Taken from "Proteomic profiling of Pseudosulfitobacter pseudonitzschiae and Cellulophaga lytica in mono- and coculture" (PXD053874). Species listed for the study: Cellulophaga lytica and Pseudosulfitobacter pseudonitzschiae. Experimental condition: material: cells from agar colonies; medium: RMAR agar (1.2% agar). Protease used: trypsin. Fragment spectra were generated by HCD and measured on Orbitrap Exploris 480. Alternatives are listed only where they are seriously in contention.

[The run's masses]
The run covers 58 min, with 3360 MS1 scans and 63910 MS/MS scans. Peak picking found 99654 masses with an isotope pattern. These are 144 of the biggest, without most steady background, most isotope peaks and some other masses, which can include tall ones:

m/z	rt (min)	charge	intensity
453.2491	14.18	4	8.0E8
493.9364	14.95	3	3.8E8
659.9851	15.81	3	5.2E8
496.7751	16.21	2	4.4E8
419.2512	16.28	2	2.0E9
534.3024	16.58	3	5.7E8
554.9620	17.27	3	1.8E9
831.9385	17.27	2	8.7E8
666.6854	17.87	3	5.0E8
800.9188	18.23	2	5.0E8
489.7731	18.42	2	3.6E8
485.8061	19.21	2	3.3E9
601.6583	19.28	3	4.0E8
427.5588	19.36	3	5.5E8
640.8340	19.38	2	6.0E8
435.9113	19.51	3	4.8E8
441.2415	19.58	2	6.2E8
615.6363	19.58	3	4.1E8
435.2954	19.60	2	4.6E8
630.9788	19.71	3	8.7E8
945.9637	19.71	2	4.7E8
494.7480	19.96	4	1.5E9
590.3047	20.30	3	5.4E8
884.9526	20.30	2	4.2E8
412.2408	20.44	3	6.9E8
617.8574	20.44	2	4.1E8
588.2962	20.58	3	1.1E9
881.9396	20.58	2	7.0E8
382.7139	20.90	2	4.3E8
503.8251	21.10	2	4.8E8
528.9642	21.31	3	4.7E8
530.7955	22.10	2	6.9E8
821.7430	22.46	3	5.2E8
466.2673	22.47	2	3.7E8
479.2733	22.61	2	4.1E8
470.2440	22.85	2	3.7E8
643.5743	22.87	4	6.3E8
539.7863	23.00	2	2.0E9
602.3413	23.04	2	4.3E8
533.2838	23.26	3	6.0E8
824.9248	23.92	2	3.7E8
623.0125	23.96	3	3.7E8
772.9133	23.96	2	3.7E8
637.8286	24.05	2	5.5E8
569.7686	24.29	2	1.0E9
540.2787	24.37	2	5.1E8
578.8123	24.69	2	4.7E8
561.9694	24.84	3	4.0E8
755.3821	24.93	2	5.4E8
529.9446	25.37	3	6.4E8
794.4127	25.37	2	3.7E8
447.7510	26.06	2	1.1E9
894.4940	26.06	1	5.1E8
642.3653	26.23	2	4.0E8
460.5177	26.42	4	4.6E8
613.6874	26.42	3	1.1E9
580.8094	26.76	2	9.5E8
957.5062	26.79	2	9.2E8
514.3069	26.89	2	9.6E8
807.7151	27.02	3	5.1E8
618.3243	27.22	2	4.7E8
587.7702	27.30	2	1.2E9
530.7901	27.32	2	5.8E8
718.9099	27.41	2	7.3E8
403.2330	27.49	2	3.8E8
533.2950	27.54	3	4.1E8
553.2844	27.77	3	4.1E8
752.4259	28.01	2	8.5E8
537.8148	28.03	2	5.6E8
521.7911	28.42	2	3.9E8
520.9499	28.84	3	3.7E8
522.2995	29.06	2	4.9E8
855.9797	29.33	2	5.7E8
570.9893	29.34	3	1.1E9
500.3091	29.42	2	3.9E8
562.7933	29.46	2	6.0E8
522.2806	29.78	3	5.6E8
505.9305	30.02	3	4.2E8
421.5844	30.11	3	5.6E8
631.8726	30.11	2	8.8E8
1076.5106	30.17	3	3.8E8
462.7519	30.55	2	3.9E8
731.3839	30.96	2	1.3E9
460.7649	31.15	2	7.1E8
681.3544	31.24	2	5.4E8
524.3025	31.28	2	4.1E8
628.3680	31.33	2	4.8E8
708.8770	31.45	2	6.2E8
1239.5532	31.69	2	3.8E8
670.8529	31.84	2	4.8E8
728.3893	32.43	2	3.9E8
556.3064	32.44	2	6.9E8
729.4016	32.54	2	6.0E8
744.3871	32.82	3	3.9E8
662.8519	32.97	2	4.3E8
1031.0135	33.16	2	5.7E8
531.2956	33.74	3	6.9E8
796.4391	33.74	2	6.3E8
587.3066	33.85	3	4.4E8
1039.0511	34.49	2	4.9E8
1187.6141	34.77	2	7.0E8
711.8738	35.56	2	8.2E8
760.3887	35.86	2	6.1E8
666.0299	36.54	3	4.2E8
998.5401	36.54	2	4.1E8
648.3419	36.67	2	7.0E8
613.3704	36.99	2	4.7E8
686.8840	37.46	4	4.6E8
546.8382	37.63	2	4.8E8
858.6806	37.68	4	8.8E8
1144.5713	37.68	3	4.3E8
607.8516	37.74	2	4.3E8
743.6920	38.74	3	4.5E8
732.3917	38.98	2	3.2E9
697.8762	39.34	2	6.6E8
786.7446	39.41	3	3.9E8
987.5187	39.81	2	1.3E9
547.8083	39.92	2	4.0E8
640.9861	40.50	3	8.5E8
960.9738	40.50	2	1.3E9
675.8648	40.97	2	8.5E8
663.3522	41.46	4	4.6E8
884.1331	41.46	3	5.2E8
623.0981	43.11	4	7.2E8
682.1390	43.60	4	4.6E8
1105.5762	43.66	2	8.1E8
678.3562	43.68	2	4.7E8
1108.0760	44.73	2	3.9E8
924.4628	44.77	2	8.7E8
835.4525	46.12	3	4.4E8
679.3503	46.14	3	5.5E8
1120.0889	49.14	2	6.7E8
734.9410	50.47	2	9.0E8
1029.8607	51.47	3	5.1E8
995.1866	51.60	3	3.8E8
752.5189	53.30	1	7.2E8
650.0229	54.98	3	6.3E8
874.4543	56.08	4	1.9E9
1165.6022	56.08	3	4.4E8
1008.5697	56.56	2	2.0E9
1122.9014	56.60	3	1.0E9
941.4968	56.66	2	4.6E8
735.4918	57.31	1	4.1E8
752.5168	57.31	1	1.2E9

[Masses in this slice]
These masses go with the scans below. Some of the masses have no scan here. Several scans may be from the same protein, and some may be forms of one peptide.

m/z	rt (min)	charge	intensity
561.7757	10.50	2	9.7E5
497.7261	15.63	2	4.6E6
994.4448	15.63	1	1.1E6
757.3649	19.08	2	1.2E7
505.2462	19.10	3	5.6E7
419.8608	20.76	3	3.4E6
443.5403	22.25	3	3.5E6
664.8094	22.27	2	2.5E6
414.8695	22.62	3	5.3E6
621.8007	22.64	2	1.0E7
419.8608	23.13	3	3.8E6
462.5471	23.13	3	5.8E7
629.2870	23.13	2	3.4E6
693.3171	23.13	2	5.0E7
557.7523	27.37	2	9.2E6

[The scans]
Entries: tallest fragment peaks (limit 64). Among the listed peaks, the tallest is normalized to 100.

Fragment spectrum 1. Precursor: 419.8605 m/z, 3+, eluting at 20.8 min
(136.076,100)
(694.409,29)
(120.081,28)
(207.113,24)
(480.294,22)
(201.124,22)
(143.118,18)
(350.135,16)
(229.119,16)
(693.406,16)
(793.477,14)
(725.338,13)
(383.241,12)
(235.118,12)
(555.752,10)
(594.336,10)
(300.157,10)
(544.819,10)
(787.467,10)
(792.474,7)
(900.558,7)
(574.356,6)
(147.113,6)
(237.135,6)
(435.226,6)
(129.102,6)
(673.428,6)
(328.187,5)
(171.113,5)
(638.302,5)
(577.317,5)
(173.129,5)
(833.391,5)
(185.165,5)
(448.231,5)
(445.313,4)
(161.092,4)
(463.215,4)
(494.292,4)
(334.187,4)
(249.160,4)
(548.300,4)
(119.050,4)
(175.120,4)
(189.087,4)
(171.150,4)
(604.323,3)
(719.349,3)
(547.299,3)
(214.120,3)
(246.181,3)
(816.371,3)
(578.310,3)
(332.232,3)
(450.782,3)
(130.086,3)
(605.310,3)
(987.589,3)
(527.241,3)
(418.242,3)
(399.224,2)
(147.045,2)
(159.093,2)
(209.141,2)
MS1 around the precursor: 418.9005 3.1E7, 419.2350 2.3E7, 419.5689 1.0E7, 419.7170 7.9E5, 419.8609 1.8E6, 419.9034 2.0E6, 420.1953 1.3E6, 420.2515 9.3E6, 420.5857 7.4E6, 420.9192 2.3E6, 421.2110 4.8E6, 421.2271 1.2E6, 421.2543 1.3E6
Possible identities:
#1 FGGYNDWKDR	95%
Interpreted peaks:
* 136.076 = imm Y
* 120.081 = imm F
* 555.752 = y9^2+
* 833.391 = y6
* 175.120 = y1
* 604.323 = y4
* 719.349 = y5
* 816.371 = y6-NH3
* 527.241 = y8^2+
* 418.242 = y3
* 159.093 = imm W

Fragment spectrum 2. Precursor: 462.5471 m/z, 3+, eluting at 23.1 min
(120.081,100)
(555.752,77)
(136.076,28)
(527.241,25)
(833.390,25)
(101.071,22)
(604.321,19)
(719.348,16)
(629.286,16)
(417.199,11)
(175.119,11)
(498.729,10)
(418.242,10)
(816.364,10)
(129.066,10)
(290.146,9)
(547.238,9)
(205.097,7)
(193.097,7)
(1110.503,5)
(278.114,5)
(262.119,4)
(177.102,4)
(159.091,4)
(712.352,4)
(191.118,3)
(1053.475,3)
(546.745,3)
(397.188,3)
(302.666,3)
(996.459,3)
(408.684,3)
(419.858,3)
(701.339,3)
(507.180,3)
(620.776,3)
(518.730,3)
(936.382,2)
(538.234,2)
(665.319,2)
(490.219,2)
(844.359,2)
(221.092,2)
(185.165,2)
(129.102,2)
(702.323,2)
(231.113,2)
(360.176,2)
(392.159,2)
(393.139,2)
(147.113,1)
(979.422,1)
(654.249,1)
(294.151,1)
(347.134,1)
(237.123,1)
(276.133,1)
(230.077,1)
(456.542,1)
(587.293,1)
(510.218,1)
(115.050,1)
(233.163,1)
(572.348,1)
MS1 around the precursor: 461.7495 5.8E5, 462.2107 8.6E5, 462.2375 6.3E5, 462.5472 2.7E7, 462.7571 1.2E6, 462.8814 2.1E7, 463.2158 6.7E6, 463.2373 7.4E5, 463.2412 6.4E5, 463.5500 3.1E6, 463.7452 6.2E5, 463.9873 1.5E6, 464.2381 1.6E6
Compared with scan 1, the neutral mass is about 128.06 Da heavier. Shared peaks include that scan's y1, y3, y4, y5, y6, y8^2+ and y9^2+.
Possible identities:
#1 GAFGGYNDWKDR	99%
Interpreted peaks:
* 120.081 = imm F
* 555.752 = y9^2+
* 136.076 = imm Y
* 527.241 = y8^2+
* 833.390 = y6
* 101.071 = a2
* 604.321 = y4
* 719.348 = y5
* 629.286 = y10^2+
* 417.199 = y6^2+
* 175.119 = y1
* 498.729 = y7^2+
* 418.242 = y3
* 816.364 = y6-NH3
* 129.066 = b2
* 290.146 = y2
* 547.238 = y9-NH3^2+
* 205.097 = internal-FG
* 193.097 = internal-GY-CO
* 1110.503 = y9
* 278.114 = internal-YN
* 262.119 = internal-FGG
* 177.102 = internal-FG-CO
* 159.091 = imm W
* 1053.475 = y8
* 546.745 = y9-H2O^2+
* 302.666 = y4^2+
* 996.459 = y7
* 408.684 = y6-NH3^2+
* 419.858 = y10^3+
* 701.339 = y5-H2O
* 620.776 = y10-NH3^2+
* 518.730 = y8-NH3^2+
* 490.219 = y7-NH3^2+
* 221.092 = internal-GY
* 702.323 = y5-NH3
* 360.176 = y5^2+
* 392.159 = internal-GGYN
* 393.139 = internal-YND
* 979.422 = y7-NH3
* 294.151 = y4-NH3^2+
* 276.133 = b3
* 230.077 = internal-ND
* 456.542 = precursor-H2O^3+
* 587.293 = y4-NH3
* 115.050 = internal-GG

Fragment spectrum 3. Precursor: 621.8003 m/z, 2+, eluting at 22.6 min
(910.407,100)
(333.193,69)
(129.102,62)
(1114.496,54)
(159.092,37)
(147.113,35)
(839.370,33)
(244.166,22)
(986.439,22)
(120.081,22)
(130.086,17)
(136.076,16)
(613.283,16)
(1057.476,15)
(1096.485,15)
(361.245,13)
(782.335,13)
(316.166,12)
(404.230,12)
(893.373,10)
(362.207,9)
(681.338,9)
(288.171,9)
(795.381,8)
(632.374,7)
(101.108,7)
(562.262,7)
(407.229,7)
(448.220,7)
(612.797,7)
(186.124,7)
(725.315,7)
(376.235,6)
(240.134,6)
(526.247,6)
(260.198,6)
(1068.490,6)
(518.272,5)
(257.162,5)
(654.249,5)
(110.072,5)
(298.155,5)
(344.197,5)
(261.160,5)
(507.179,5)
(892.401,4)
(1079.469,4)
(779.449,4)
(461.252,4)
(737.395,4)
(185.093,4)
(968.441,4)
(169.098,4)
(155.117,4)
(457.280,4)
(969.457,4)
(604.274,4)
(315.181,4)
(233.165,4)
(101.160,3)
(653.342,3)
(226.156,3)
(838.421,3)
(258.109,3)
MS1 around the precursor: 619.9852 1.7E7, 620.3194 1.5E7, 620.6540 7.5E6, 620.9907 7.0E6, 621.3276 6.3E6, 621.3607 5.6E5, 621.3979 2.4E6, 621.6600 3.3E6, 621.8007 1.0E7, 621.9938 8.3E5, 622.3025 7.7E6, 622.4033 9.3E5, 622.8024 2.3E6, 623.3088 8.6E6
Possible identities:
#1 KGAFGGYNDWK	99%
Interpreted peaks:
* 910.407 = b9
* 333.193 = y2
* 129.102 = y1-H2O
* 1114.496 = y10
* 159.092 = imm W
* 147.113 = y1
* 839.370 = y7
* 986.439 = y8
* 120.081 = imm F
* 130.086 = y1-NH3
* 136.076 = imm Y
* 613.283 = precursor-NH3^2+
* 1057.476 = y9
* 1096.485 = b10
* 316.166 = y2-NH3
* 404.230 = b4
* 893.373 = b9-NH3
* 681.338 = b7
* 795.381 = b8
* 101.108 = a1
* 562.262 = y4
* 448.220 = y3
* 612.797 = precursor-H2O^2+
* 186.124 = b2
* 376.235 = a4
* 240.134 = b3-NH3
* 1068.490 = a10
* 518.272 = b6
* 257.162 = b3
* 892.401 = b9-H2O
* 1079.469 = b10-NH3
* 461.252 = b5
* 169.098 = b2-NH3
* 315.181 = y2-H2O
* 653.342 = a7

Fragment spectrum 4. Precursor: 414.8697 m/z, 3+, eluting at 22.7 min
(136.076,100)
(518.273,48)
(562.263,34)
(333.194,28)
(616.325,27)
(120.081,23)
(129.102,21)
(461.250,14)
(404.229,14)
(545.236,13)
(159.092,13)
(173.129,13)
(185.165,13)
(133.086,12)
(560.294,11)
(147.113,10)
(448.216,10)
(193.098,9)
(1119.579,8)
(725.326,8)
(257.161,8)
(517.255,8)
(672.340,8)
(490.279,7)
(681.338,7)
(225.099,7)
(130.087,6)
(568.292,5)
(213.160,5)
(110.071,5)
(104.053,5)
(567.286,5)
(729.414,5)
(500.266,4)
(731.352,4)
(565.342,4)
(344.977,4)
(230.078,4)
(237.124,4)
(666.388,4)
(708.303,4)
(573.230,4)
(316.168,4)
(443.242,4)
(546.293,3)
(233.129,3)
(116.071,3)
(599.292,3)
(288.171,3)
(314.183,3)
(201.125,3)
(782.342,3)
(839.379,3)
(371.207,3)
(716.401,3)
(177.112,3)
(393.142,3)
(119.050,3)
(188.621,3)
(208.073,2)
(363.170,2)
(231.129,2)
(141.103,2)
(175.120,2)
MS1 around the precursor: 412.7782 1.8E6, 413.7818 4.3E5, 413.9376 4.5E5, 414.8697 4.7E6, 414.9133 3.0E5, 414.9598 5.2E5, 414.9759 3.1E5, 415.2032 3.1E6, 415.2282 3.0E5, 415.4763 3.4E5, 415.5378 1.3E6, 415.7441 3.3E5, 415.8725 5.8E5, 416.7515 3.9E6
The same neutral mass as scan 3, in a different charge state and at about the same time. Shared peaks include scan 3's b5, b6, b7, y1, y2, y3, y4 and y7.
Possible identities:
#1 KGAFGGYNDWK	99%
Interpreted peaks:
* 136.076 = imm Y
* 518.273 = b6
* 562.263 = y4
* 333.194 = y2
* 120.081 = b3-H2O^2+
* 129.102 = y1-H2O
* 461.250 = b5
* 404.229 = b4
* 545.236 = y4-NH3
* 159.092 = imm W
* 147.113 = y1
* 448.216 = y3
* 725.326 = y5
* 257.161 = b3
* 490.279 = a6
* 681.338 = b7
* 130.087 = y1-NH3
* 500.266 = b6-H2O
* 230.078 = internal-ND
* 708.303 = y5-NH3
* 316.168 = y2-NH3
* 443.242 = b5-H2O
* 782.342 = y6
* 839.379 = y7
* 393.142 = internal-YND
* 363.170 = y5^2+
* 231.129 = b5^2+

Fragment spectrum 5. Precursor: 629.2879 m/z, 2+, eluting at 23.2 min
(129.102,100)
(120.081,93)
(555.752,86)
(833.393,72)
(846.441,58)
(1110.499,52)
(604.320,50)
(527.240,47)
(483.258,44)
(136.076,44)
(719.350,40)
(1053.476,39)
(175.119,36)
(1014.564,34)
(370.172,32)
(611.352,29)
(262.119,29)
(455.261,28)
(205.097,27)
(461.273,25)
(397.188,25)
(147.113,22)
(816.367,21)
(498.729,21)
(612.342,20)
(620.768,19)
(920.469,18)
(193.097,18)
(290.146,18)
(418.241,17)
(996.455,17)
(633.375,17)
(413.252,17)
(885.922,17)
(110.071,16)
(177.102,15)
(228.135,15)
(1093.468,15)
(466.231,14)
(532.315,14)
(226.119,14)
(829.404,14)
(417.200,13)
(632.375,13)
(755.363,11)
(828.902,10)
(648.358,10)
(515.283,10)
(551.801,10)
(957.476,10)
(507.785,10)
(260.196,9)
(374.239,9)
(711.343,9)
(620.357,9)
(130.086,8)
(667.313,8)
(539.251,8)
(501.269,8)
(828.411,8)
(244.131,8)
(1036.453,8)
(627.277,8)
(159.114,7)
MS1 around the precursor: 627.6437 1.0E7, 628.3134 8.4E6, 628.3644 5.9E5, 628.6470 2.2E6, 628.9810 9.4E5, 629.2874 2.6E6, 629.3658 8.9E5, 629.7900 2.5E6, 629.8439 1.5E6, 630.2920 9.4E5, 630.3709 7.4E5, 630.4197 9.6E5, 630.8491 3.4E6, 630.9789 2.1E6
Same neutral mass as scan 1, in a different charge state, but 2 min later. The peaks in common include that scan's y1, y3, y4, y5, y6, y8^2+ and y9^2+.
Possible identities:
#1 FGGYNDWKDR	99%
Interpreted peaks:
* 120.081 = imm F
* 555.752 = y9^2+
* 833.393 = y6
* 1110.499 = y9
* 604.320 = y4
* 527.240 = y8^2+
* 136.076 = imm Y
* 719.350 = y5
* 1053.476 = y8
* 175.119 = y1
* 262.119 = b3
* 205.097 = b2
* 816.367 = y6-NH3
* 498.729 = y7^2+
* 620.768 = precursor-NH3^2+
* 290.146 = y2
* 418.241 = y3
* 996.455 = y7
* 177.102 = a2
* 1093.468 = y9-NH3
* 417.200 = y6^2+
* 244.131 = internal-KD
* 1036.453 = y8-NH3

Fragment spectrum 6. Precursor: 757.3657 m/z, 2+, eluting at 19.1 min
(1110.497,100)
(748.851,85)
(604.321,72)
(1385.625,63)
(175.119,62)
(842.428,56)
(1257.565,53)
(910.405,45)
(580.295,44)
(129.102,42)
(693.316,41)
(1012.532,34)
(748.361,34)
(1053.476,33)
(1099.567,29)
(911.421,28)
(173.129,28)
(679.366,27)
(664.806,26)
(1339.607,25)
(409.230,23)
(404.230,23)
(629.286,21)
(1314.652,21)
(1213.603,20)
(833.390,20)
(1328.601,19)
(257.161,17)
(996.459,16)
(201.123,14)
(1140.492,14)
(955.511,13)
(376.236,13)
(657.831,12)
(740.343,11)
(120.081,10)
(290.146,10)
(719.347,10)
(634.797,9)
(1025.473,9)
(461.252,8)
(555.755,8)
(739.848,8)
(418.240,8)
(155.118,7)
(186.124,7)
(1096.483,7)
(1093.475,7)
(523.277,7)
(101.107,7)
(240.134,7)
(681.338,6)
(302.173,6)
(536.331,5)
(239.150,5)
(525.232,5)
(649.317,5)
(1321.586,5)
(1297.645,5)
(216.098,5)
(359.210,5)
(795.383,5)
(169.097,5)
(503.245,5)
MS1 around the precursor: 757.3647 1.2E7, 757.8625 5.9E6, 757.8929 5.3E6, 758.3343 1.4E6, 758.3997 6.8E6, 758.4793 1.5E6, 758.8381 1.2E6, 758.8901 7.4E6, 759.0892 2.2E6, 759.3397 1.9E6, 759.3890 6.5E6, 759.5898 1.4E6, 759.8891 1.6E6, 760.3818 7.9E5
Relative to scan 2, this peptide measures about 128.10 Da heavier. The peaks in common include scan 2's y4, y5, y6, y7, y8, y9, y9^2+ and y10^2+. Shifted by that mass: scan 2's b2 to 257.161 (b3 here), b3 to 404.230 (b4 here).
Possible identities:
#1 KGAFGGYNDWKDR	99%
Interpreted peaks:
* 1110.497 = y9
* 748.851 = precursor-NH3^2+
* 604.321 = y4
* 1385.625 = y12
* 175.119 = y1
* 1257.565 = y10
* 910.405 = b9
* 693.316 = y12^2+
* 748.361 = precursor-H2O^2+
* 1053.476 = y8
* 664.806 = y11^2+
* 1339.607 = b12
* 404.230 = b4
* 629.286 = y10^2+
* 833.390 = y6
* 1328.601 = y11
* 257.161 = b3
* 996.459 = y7
* 376.236 = a4
* 120.081 = imm F
* 290.146 = y2
* 719.347 = y5
* 461.252 = b5
* 555.755 = y9^2+
* 418.240 = y3
* 186.124 = b2
* 1096.483 = b10
* 1093.475 = y9-NH3
* 101.107 = a1
* 240.134 = b3-NH3
* 681.338 = b7
* 239.150 = b3-H2O
* 1321.586 = b12-H2O
* 795.383 = b8
* 169.097 = b2-NH3

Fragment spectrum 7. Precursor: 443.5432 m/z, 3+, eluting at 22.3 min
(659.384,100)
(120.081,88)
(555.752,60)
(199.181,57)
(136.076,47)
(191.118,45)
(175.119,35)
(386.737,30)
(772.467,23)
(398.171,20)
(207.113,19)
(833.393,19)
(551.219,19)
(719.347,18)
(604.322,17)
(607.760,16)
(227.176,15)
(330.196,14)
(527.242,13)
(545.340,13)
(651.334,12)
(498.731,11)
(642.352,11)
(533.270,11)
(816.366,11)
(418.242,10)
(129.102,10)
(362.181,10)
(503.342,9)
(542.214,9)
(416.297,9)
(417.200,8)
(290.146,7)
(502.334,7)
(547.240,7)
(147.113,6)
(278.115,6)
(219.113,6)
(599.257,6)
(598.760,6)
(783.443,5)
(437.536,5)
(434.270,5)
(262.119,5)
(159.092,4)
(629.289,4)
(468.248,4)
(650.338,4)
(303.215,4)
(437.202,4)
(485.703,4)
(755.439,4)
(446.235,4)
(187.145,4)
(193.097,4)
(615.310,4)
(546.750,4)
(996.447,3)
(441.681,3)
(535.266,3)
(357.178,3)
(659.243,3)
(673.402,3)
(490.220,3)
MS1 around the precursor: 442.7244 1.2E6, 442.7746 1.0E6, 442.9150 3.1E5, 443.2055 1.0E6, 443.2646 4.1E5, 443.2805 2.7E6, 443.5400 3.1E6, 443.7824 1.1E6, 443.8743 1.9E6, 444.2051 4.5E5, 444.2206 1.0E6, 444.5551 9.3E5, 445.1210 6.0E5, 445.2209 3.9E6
Compared with scan 2, the neutral mass is about 57.01 Da lighter. Shared peaks include that scan's y5, y6, y6^2+, y7, y7^2+, y8^2+, y9^2+ and y10^2+.
Possible identities:
#1 AFGGYNDWKDR	90%
Interpreted peaks:
* 120.081 = imm F
* 555.752 = y9^2+
* 136.076 = imm Y
* 191.118 = a2
* 175.119 = y1
* 833.393 = y6
* 719.347 = y5
* 604.322 = y4
* 527.242 = y8^2+
* 498.731 = y7^2+
* 816.366 = y6-NH3
* 418.242 = y3
* 417.200 = y6^2+
* 290.146 = y2
* 547.240 = y9-NH3^2+
* 278.115 = internal-YN
* 219.113 = b2
* 437.536 = precursor-H2O^3+
* 262.119 = internal-FGG
* 159.092 = imm W
* 629.289 = y10^2+
* 546.750 = y9-H2O^2+
* 996.447 = y7
* 490.220 = y7-NH3^2+

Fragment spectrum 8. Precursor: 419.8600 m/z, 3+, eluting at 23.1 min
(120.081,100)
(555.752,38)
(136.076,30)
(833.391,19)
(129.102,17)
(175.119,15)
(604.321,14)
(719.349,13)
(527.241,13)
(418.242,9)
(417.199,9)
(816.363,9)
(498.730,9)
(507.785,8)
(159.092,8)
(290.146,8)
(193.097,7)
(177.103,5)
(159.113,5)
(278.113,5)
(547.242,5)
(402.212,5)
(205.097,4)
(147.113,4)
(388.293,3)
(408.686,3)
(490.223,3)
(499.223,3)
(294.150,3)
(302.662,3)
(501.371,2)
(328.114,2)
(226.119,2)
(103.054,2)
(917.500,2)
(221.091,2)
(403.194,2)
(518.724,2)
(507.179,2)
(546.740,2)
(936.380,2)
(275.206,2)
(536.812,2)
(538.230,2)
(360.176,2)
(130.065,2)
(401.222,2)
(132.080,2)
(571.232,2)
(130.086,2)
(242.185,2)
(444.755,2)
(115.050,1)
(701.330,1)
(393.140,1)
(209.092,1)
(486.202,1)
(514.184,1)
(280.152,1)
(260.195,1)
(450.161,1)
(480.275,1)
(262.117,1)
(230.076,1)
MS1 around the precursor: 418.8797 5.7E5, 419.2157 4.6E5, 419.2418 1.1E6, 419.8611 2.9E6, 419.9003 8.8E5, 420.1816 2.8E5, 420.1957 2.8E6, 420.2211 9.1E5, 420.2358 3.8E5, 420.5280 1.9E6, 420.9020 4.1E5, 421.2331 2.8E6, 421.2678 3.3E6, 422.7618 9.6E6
The same precursor as scan 1, but 2 min later. Recurring here: that scan's y1, y3, y4, y5, y6, y8^2+ and y9^2+.
Possible identities:
#1 FGGYNDWKDR	99%
Interpreted peaks:
* 120.081 = imm F
* 555.752 = y9^2+
* 136.076 = imm Y
* 833.391 = y6
* 175.119 = y1
* 604.321 = y4
* 719.349 = y5
* 527.241 = y8^2+
* 418.242 = y3
* 417.199 = y6^2+
* 816.363 = y6-NH3
* 498.730 = y7^2+
* 159.092 = imm W
* 290.146 = y2
* 193.097 = internal-GY-CO
* 177.103 = a2
* 278.113 = internal-YN
* 547.242 = y9-NH3^2+
* 205.097 = b2
* 408.686 = y6-NH3^2+
* 294.150 = y4-NH3^2+
* 302.662 = y4^2+
* 221.091 = internal-GY
* 518.724 = y8-NH3^2+
* 360.176 = y5^2+
* 115.050 = internal-GG
* 701.330 = y5-H2O
* 393.140 = internal-YND
* 450.161 = internal-GYND
* 262.117 = b3
* 230.076 = internal-ND

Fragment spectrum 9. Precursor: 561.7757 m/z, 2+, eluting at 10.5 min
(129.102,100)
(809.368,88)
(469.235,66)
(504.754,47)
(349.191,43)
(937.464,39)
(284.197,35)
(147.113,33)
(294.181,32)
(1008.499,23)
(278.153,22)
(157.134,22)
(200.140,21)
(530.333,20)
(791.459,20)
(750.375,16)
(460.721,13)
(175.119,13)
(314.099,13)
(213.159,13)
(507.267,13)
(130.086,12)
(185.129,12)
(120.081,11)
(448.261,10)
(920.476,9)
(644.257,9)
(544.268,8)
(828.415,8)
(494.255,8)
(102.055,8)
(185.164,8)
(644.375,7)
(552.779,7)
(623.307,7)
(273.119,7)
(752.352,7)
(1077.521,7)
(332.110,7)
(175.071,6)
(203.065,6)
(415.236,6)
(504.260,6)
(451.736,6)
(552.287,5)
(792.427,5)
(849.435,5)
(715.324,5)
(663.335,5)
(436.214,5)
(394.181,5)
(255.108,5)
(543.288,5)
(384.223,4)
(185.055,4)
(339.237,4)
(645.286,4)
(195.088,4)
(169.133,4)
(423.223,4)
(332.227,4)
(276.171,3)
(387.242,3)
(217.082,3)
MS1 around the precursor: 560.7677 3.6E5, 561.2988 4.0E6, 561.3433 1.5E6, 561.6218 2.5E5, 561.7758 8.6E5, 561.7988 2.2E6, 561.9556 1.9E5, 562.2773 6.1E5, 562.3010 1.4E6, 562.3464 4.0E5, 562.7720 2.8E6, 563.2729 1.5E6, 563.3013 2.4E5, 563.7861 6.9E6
Possible identities:
#1 DSEFNPTGKK	99%
Interpreted peaks:
* 129.102 = y1-H2O
* 147.113 = y1
* 530.333 = y5
* 314.099 = b3-H2O
* 130.086 = y1-NH3
* 120.081 = imm F
* 920.476 = y8
* 102.055 = imm E
* 644.375 = y6
* 552.779 = precursor-H2O^2+
* 332.110 = b3
* 175.071 = a2
* 203.065 = b2
* 504.260 = y9^2+
* 451.736 = y8-H2O^2+
* 185.055 = b2-H2O
* 332.227 = y3
Likely interfering peptide: IAKGEEAEFK, charge 2, m/z 561.29; its peaks: b2 185.129, y2 294.181, y3 423.223, y5 623.307, y7 809.368, y8 937.464, y9 1008.499

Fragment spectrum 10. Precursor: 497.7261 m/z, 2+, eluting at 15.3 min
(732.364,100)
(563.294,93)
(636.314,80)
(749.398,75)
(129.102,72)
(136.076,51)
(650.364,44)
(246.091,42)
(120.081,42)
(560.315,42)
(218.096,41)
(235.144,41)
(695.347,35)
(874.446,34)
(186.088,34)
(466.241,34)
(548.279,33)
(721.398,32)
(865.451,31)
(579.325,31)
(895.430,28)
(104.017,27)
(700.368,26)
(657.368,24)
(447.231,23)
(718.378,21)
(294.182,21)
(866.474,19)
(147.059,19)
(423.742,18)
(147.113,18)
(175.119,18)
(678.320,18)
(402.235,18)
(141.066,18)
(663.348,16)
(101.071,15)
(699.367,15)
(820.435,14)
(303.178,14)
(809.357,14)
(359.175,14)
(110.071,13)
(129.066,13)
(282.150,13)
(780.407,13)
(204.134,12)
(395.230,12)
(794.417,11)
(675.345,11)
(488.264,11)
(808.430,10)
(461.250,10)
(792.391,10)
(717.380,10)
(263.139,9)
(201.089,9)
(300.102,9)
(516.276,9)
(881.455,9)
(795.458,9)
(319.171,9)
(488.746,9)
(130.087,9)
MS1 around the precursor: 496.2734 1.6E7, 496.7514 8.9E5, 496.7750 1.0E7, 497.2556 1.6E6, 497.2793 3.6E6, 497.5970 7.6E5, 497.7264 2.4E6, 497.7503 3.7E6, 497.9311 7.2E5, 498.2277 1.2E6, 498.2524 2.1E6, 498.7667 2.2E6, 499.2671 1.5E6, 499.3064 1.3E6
Against scan 9, this peptide measures about 128.10 Da lighter. The peaks in common include scan 9's y1. Moved by the same mass: that scan's y3 to 204.134 (y2 here), y5 to 402.235 (y4 here), y6 to 516.276 (y5 here), y8 to 792.391 (y7 here).
Possible identities:
#1 DSEFNPTGK	90%
Interpreted peaks:
* 129.102 = y1-H2O
* 120.081 = imm F
* 147.113 = y1
* 402.235 = y4
* 663.348 = y6
* 204.134 = y2
* 792.391 = y7
* 516.276 = y5
* 130.087 = y1-NH3
Likely interfering peptide: GAGSAALYGAR, charge 2, m/z 497.26; its peaks: b2 129.066, y1 175.119, b3 186.088, y3 303.178, y4 466.241, y5 579.325, y6 650.364, y7 721.398, y8 808.430, y9 865.451

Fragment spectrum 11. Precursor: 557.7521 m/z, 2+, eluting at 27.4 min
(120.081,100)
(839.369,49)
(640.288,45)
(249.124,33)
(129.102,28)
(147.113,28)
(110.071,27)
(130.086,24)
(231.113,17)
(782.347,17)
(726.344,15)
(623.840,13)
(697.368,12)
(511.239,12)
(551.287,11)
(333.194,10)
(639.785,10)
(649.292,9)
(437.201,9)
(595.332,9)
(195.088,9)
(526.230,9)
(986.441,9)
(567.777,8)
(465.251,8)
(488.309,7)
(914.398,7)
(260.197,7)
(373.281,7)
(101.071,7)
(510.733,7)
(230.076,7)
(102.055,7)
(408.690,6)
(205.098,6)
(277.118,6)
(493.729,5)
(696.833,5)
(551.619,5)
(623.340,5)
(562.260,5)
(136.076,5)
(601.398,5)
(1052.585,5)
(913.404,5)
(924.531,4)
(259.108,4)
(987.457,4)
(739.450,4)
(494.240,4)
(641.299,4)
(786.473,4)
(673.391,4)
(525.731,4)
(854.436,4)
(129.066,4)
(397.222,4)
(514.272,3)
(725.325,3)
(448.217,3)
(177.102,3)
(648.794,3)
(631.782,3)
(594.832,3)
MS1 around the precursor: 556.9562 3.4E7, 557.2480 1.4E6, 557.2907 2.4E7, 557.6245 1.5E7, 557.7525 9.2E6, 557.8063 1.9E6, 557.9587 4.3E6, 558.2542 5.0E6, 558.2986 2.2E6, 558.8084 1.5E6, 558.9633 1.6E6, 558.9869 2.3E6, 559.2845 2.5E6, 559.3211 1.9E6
Compared with scan 3, the neutral mass is about 128.10 Da lighter. Shared peaks include that scan's y1, y2, y3, y4, y7 and y8. Shifted by that mass: scan 3's b3 to 129.066 (b2 here).
Possible identities:
#1 GAFGGYNDWK	99%
Interpreted peaks:
* 120.081 = imm F
* 839.369 = y7
* 129.102 = y1-H2O
* 147.113 = y1
* 130.086 = y1-NH3
* 782.347 = y6
* 333.194 = y2
* 986.441 = y8
* 101.071 = a2
* 493.729 = y8^2+
* 562.260 = y4
* 136.076 = imm Y
* 129.066 = b2
* 725.325 = y5
* 448.217 = y3

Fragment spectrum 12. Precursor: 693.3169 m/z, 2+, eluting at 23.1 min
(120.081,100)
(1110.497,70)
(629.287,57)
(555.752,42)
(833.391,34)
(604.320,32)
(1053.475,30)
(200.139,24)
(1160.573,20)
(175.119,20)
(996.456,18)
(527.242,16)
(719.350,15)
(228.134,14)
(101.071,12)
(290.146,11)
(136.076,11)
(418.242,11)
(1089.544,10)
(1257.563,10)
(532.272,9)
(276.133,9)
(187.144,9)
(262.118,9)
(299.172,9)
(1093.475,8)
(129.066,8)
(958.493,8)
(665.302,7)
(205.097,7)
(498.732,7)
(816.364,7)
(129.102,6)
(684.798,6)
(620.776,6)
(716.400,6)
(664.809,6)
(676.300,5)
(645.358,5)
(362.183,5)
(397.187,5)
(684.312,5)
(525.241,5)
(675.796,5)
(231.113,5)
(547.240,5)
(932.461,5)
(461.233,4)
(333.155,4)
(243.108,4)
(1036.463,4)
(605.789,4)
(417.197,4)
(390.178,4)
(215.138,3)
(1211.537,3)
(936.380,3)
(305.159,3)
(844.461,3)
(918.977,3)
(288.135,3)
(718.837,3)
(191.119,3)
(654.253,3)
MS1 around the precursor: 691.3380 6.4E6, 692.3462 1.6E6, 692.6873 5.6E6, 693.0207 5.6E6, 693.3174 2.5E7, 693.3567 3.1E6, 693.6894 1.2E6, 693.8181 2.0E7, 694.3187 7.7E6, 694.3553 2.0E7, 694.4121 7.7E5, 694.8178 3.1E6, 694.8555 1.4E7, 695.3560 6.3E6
The same neutral mass as scan 2, at another charge and at about the same time. Recurring here: scan 2's y6^2+, y7, y7^2+, y8, y8^2+, y9, y9^2+ and y10^2+.
Possible identities:
#1 GAFGGYNDWKDR	99%
Interpreted peaks:
* 120.081 = imm F
* 1110.497 = y9
* 629.287 = y10^2+
* 555.752 = y9^2+
* 833.391 = y6
* 604.320 = y4
* 1053.475 = y8
* 175.119 = y1
* 996.456 = y7
* 527.242 = y8^2+
* 719.350 = y5
* 101.071 = a2
* 290.146 = y2
* 136.076 = imm Y
* 418.242 = y3
* 1257.563 = y10
* 276.133 = b3
* 262.118 = internal-FGG
* 1093.475 = y9-NH3
* 129.066 = b2
* 205.097 = internal-FG
* 498.732 = y7^2+
* 816.364 = y6-NH3
* 684.798 = precursor-NH3^2+
* 620.776 = y10-NH3^2+
* 664.809 = y11^2+
* 362.183 = a5
* 684.312 = precursor-H2O^2+
* 547.240 = y9-NH3^2+
* 333.155 = b4
* 417.197 = y6^2+
* 390.178 = b5
* 305.159 = a4

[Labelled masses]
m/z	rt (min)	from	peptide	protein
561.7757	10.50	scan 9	DSEFNPTGKK	Xylose isomerase domain-containing protein TIM barrel (F0RAT1)
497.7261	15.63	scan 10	DSEFNPTGK	Xylose isomerase domain-containing protein TIM barrel (F0RAT1)
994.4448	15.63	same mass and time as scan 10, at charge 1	DSEFNPTGK	Xylose isomerase domain-containing protein TIM barrel (F0RAT1)
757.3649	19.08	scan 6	KGAFGGYNDWKDR	Xylose isomerase domain-containing protein TIM barrel (F0RAT1)
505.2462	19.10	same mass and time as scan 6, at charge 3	KGAFGGYNDWKDR	Xylose isomerase domain-containing protein TIM barrel (F0RAT1)
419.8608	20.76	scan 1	FGGYNDWKDR	Xylose isomerase domain-containing protein TIM barrel (F0RAT1)
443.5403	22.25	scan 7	AFGGYNDWKDR	Xylose isomerase domain-containing protein TIM barrel (F0RAT1)
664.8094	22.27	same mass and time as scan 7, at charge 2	AFGGYNDWKDR	Xylose isomerase domain-containing protein TIM barrel (F0RAT1)
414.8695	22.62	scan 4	KGAFGGYNDWK	Xylose isomerase domain-containing protein TIM barrel (F0RAT1)
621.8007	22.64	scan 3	KGAFGGYNDWK	Xylose isomerase domain-containing protein TIM barrel (F0RAT1)
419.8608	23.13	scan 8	FGGYNDWKDR	Xylose isomerase domain-containing protein TIM barrel (F0RAT1)
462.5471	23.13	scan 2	GAFGGYNDWKDR	Xylose isomerase domain-containing protein TIM barrel (F0RAT1)
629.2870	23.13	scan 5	FGGYNDWKDR	Xylose isomerase domain-containing protein TIM barrel (F0RAT1)
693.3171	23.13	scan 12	GAFGGYNDWKDR	Xylose isomerase domain-containing protein TIM barrel (F0RAT1)
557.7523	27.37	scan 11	GAFGGYNDWK	Xylose isomerase domain-containing protein TIM barrel (F0RAT1)

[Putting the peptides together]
- Scans 1, 2, 3, 4, 5, 6, 7, 8, 9, 10, 11 and 12: 8 peptides of Xylose isomerase domain-containing protein TIM barrel (Celly_1663, F0RAT1). These scans cover residues 246-267 of its 350 residues.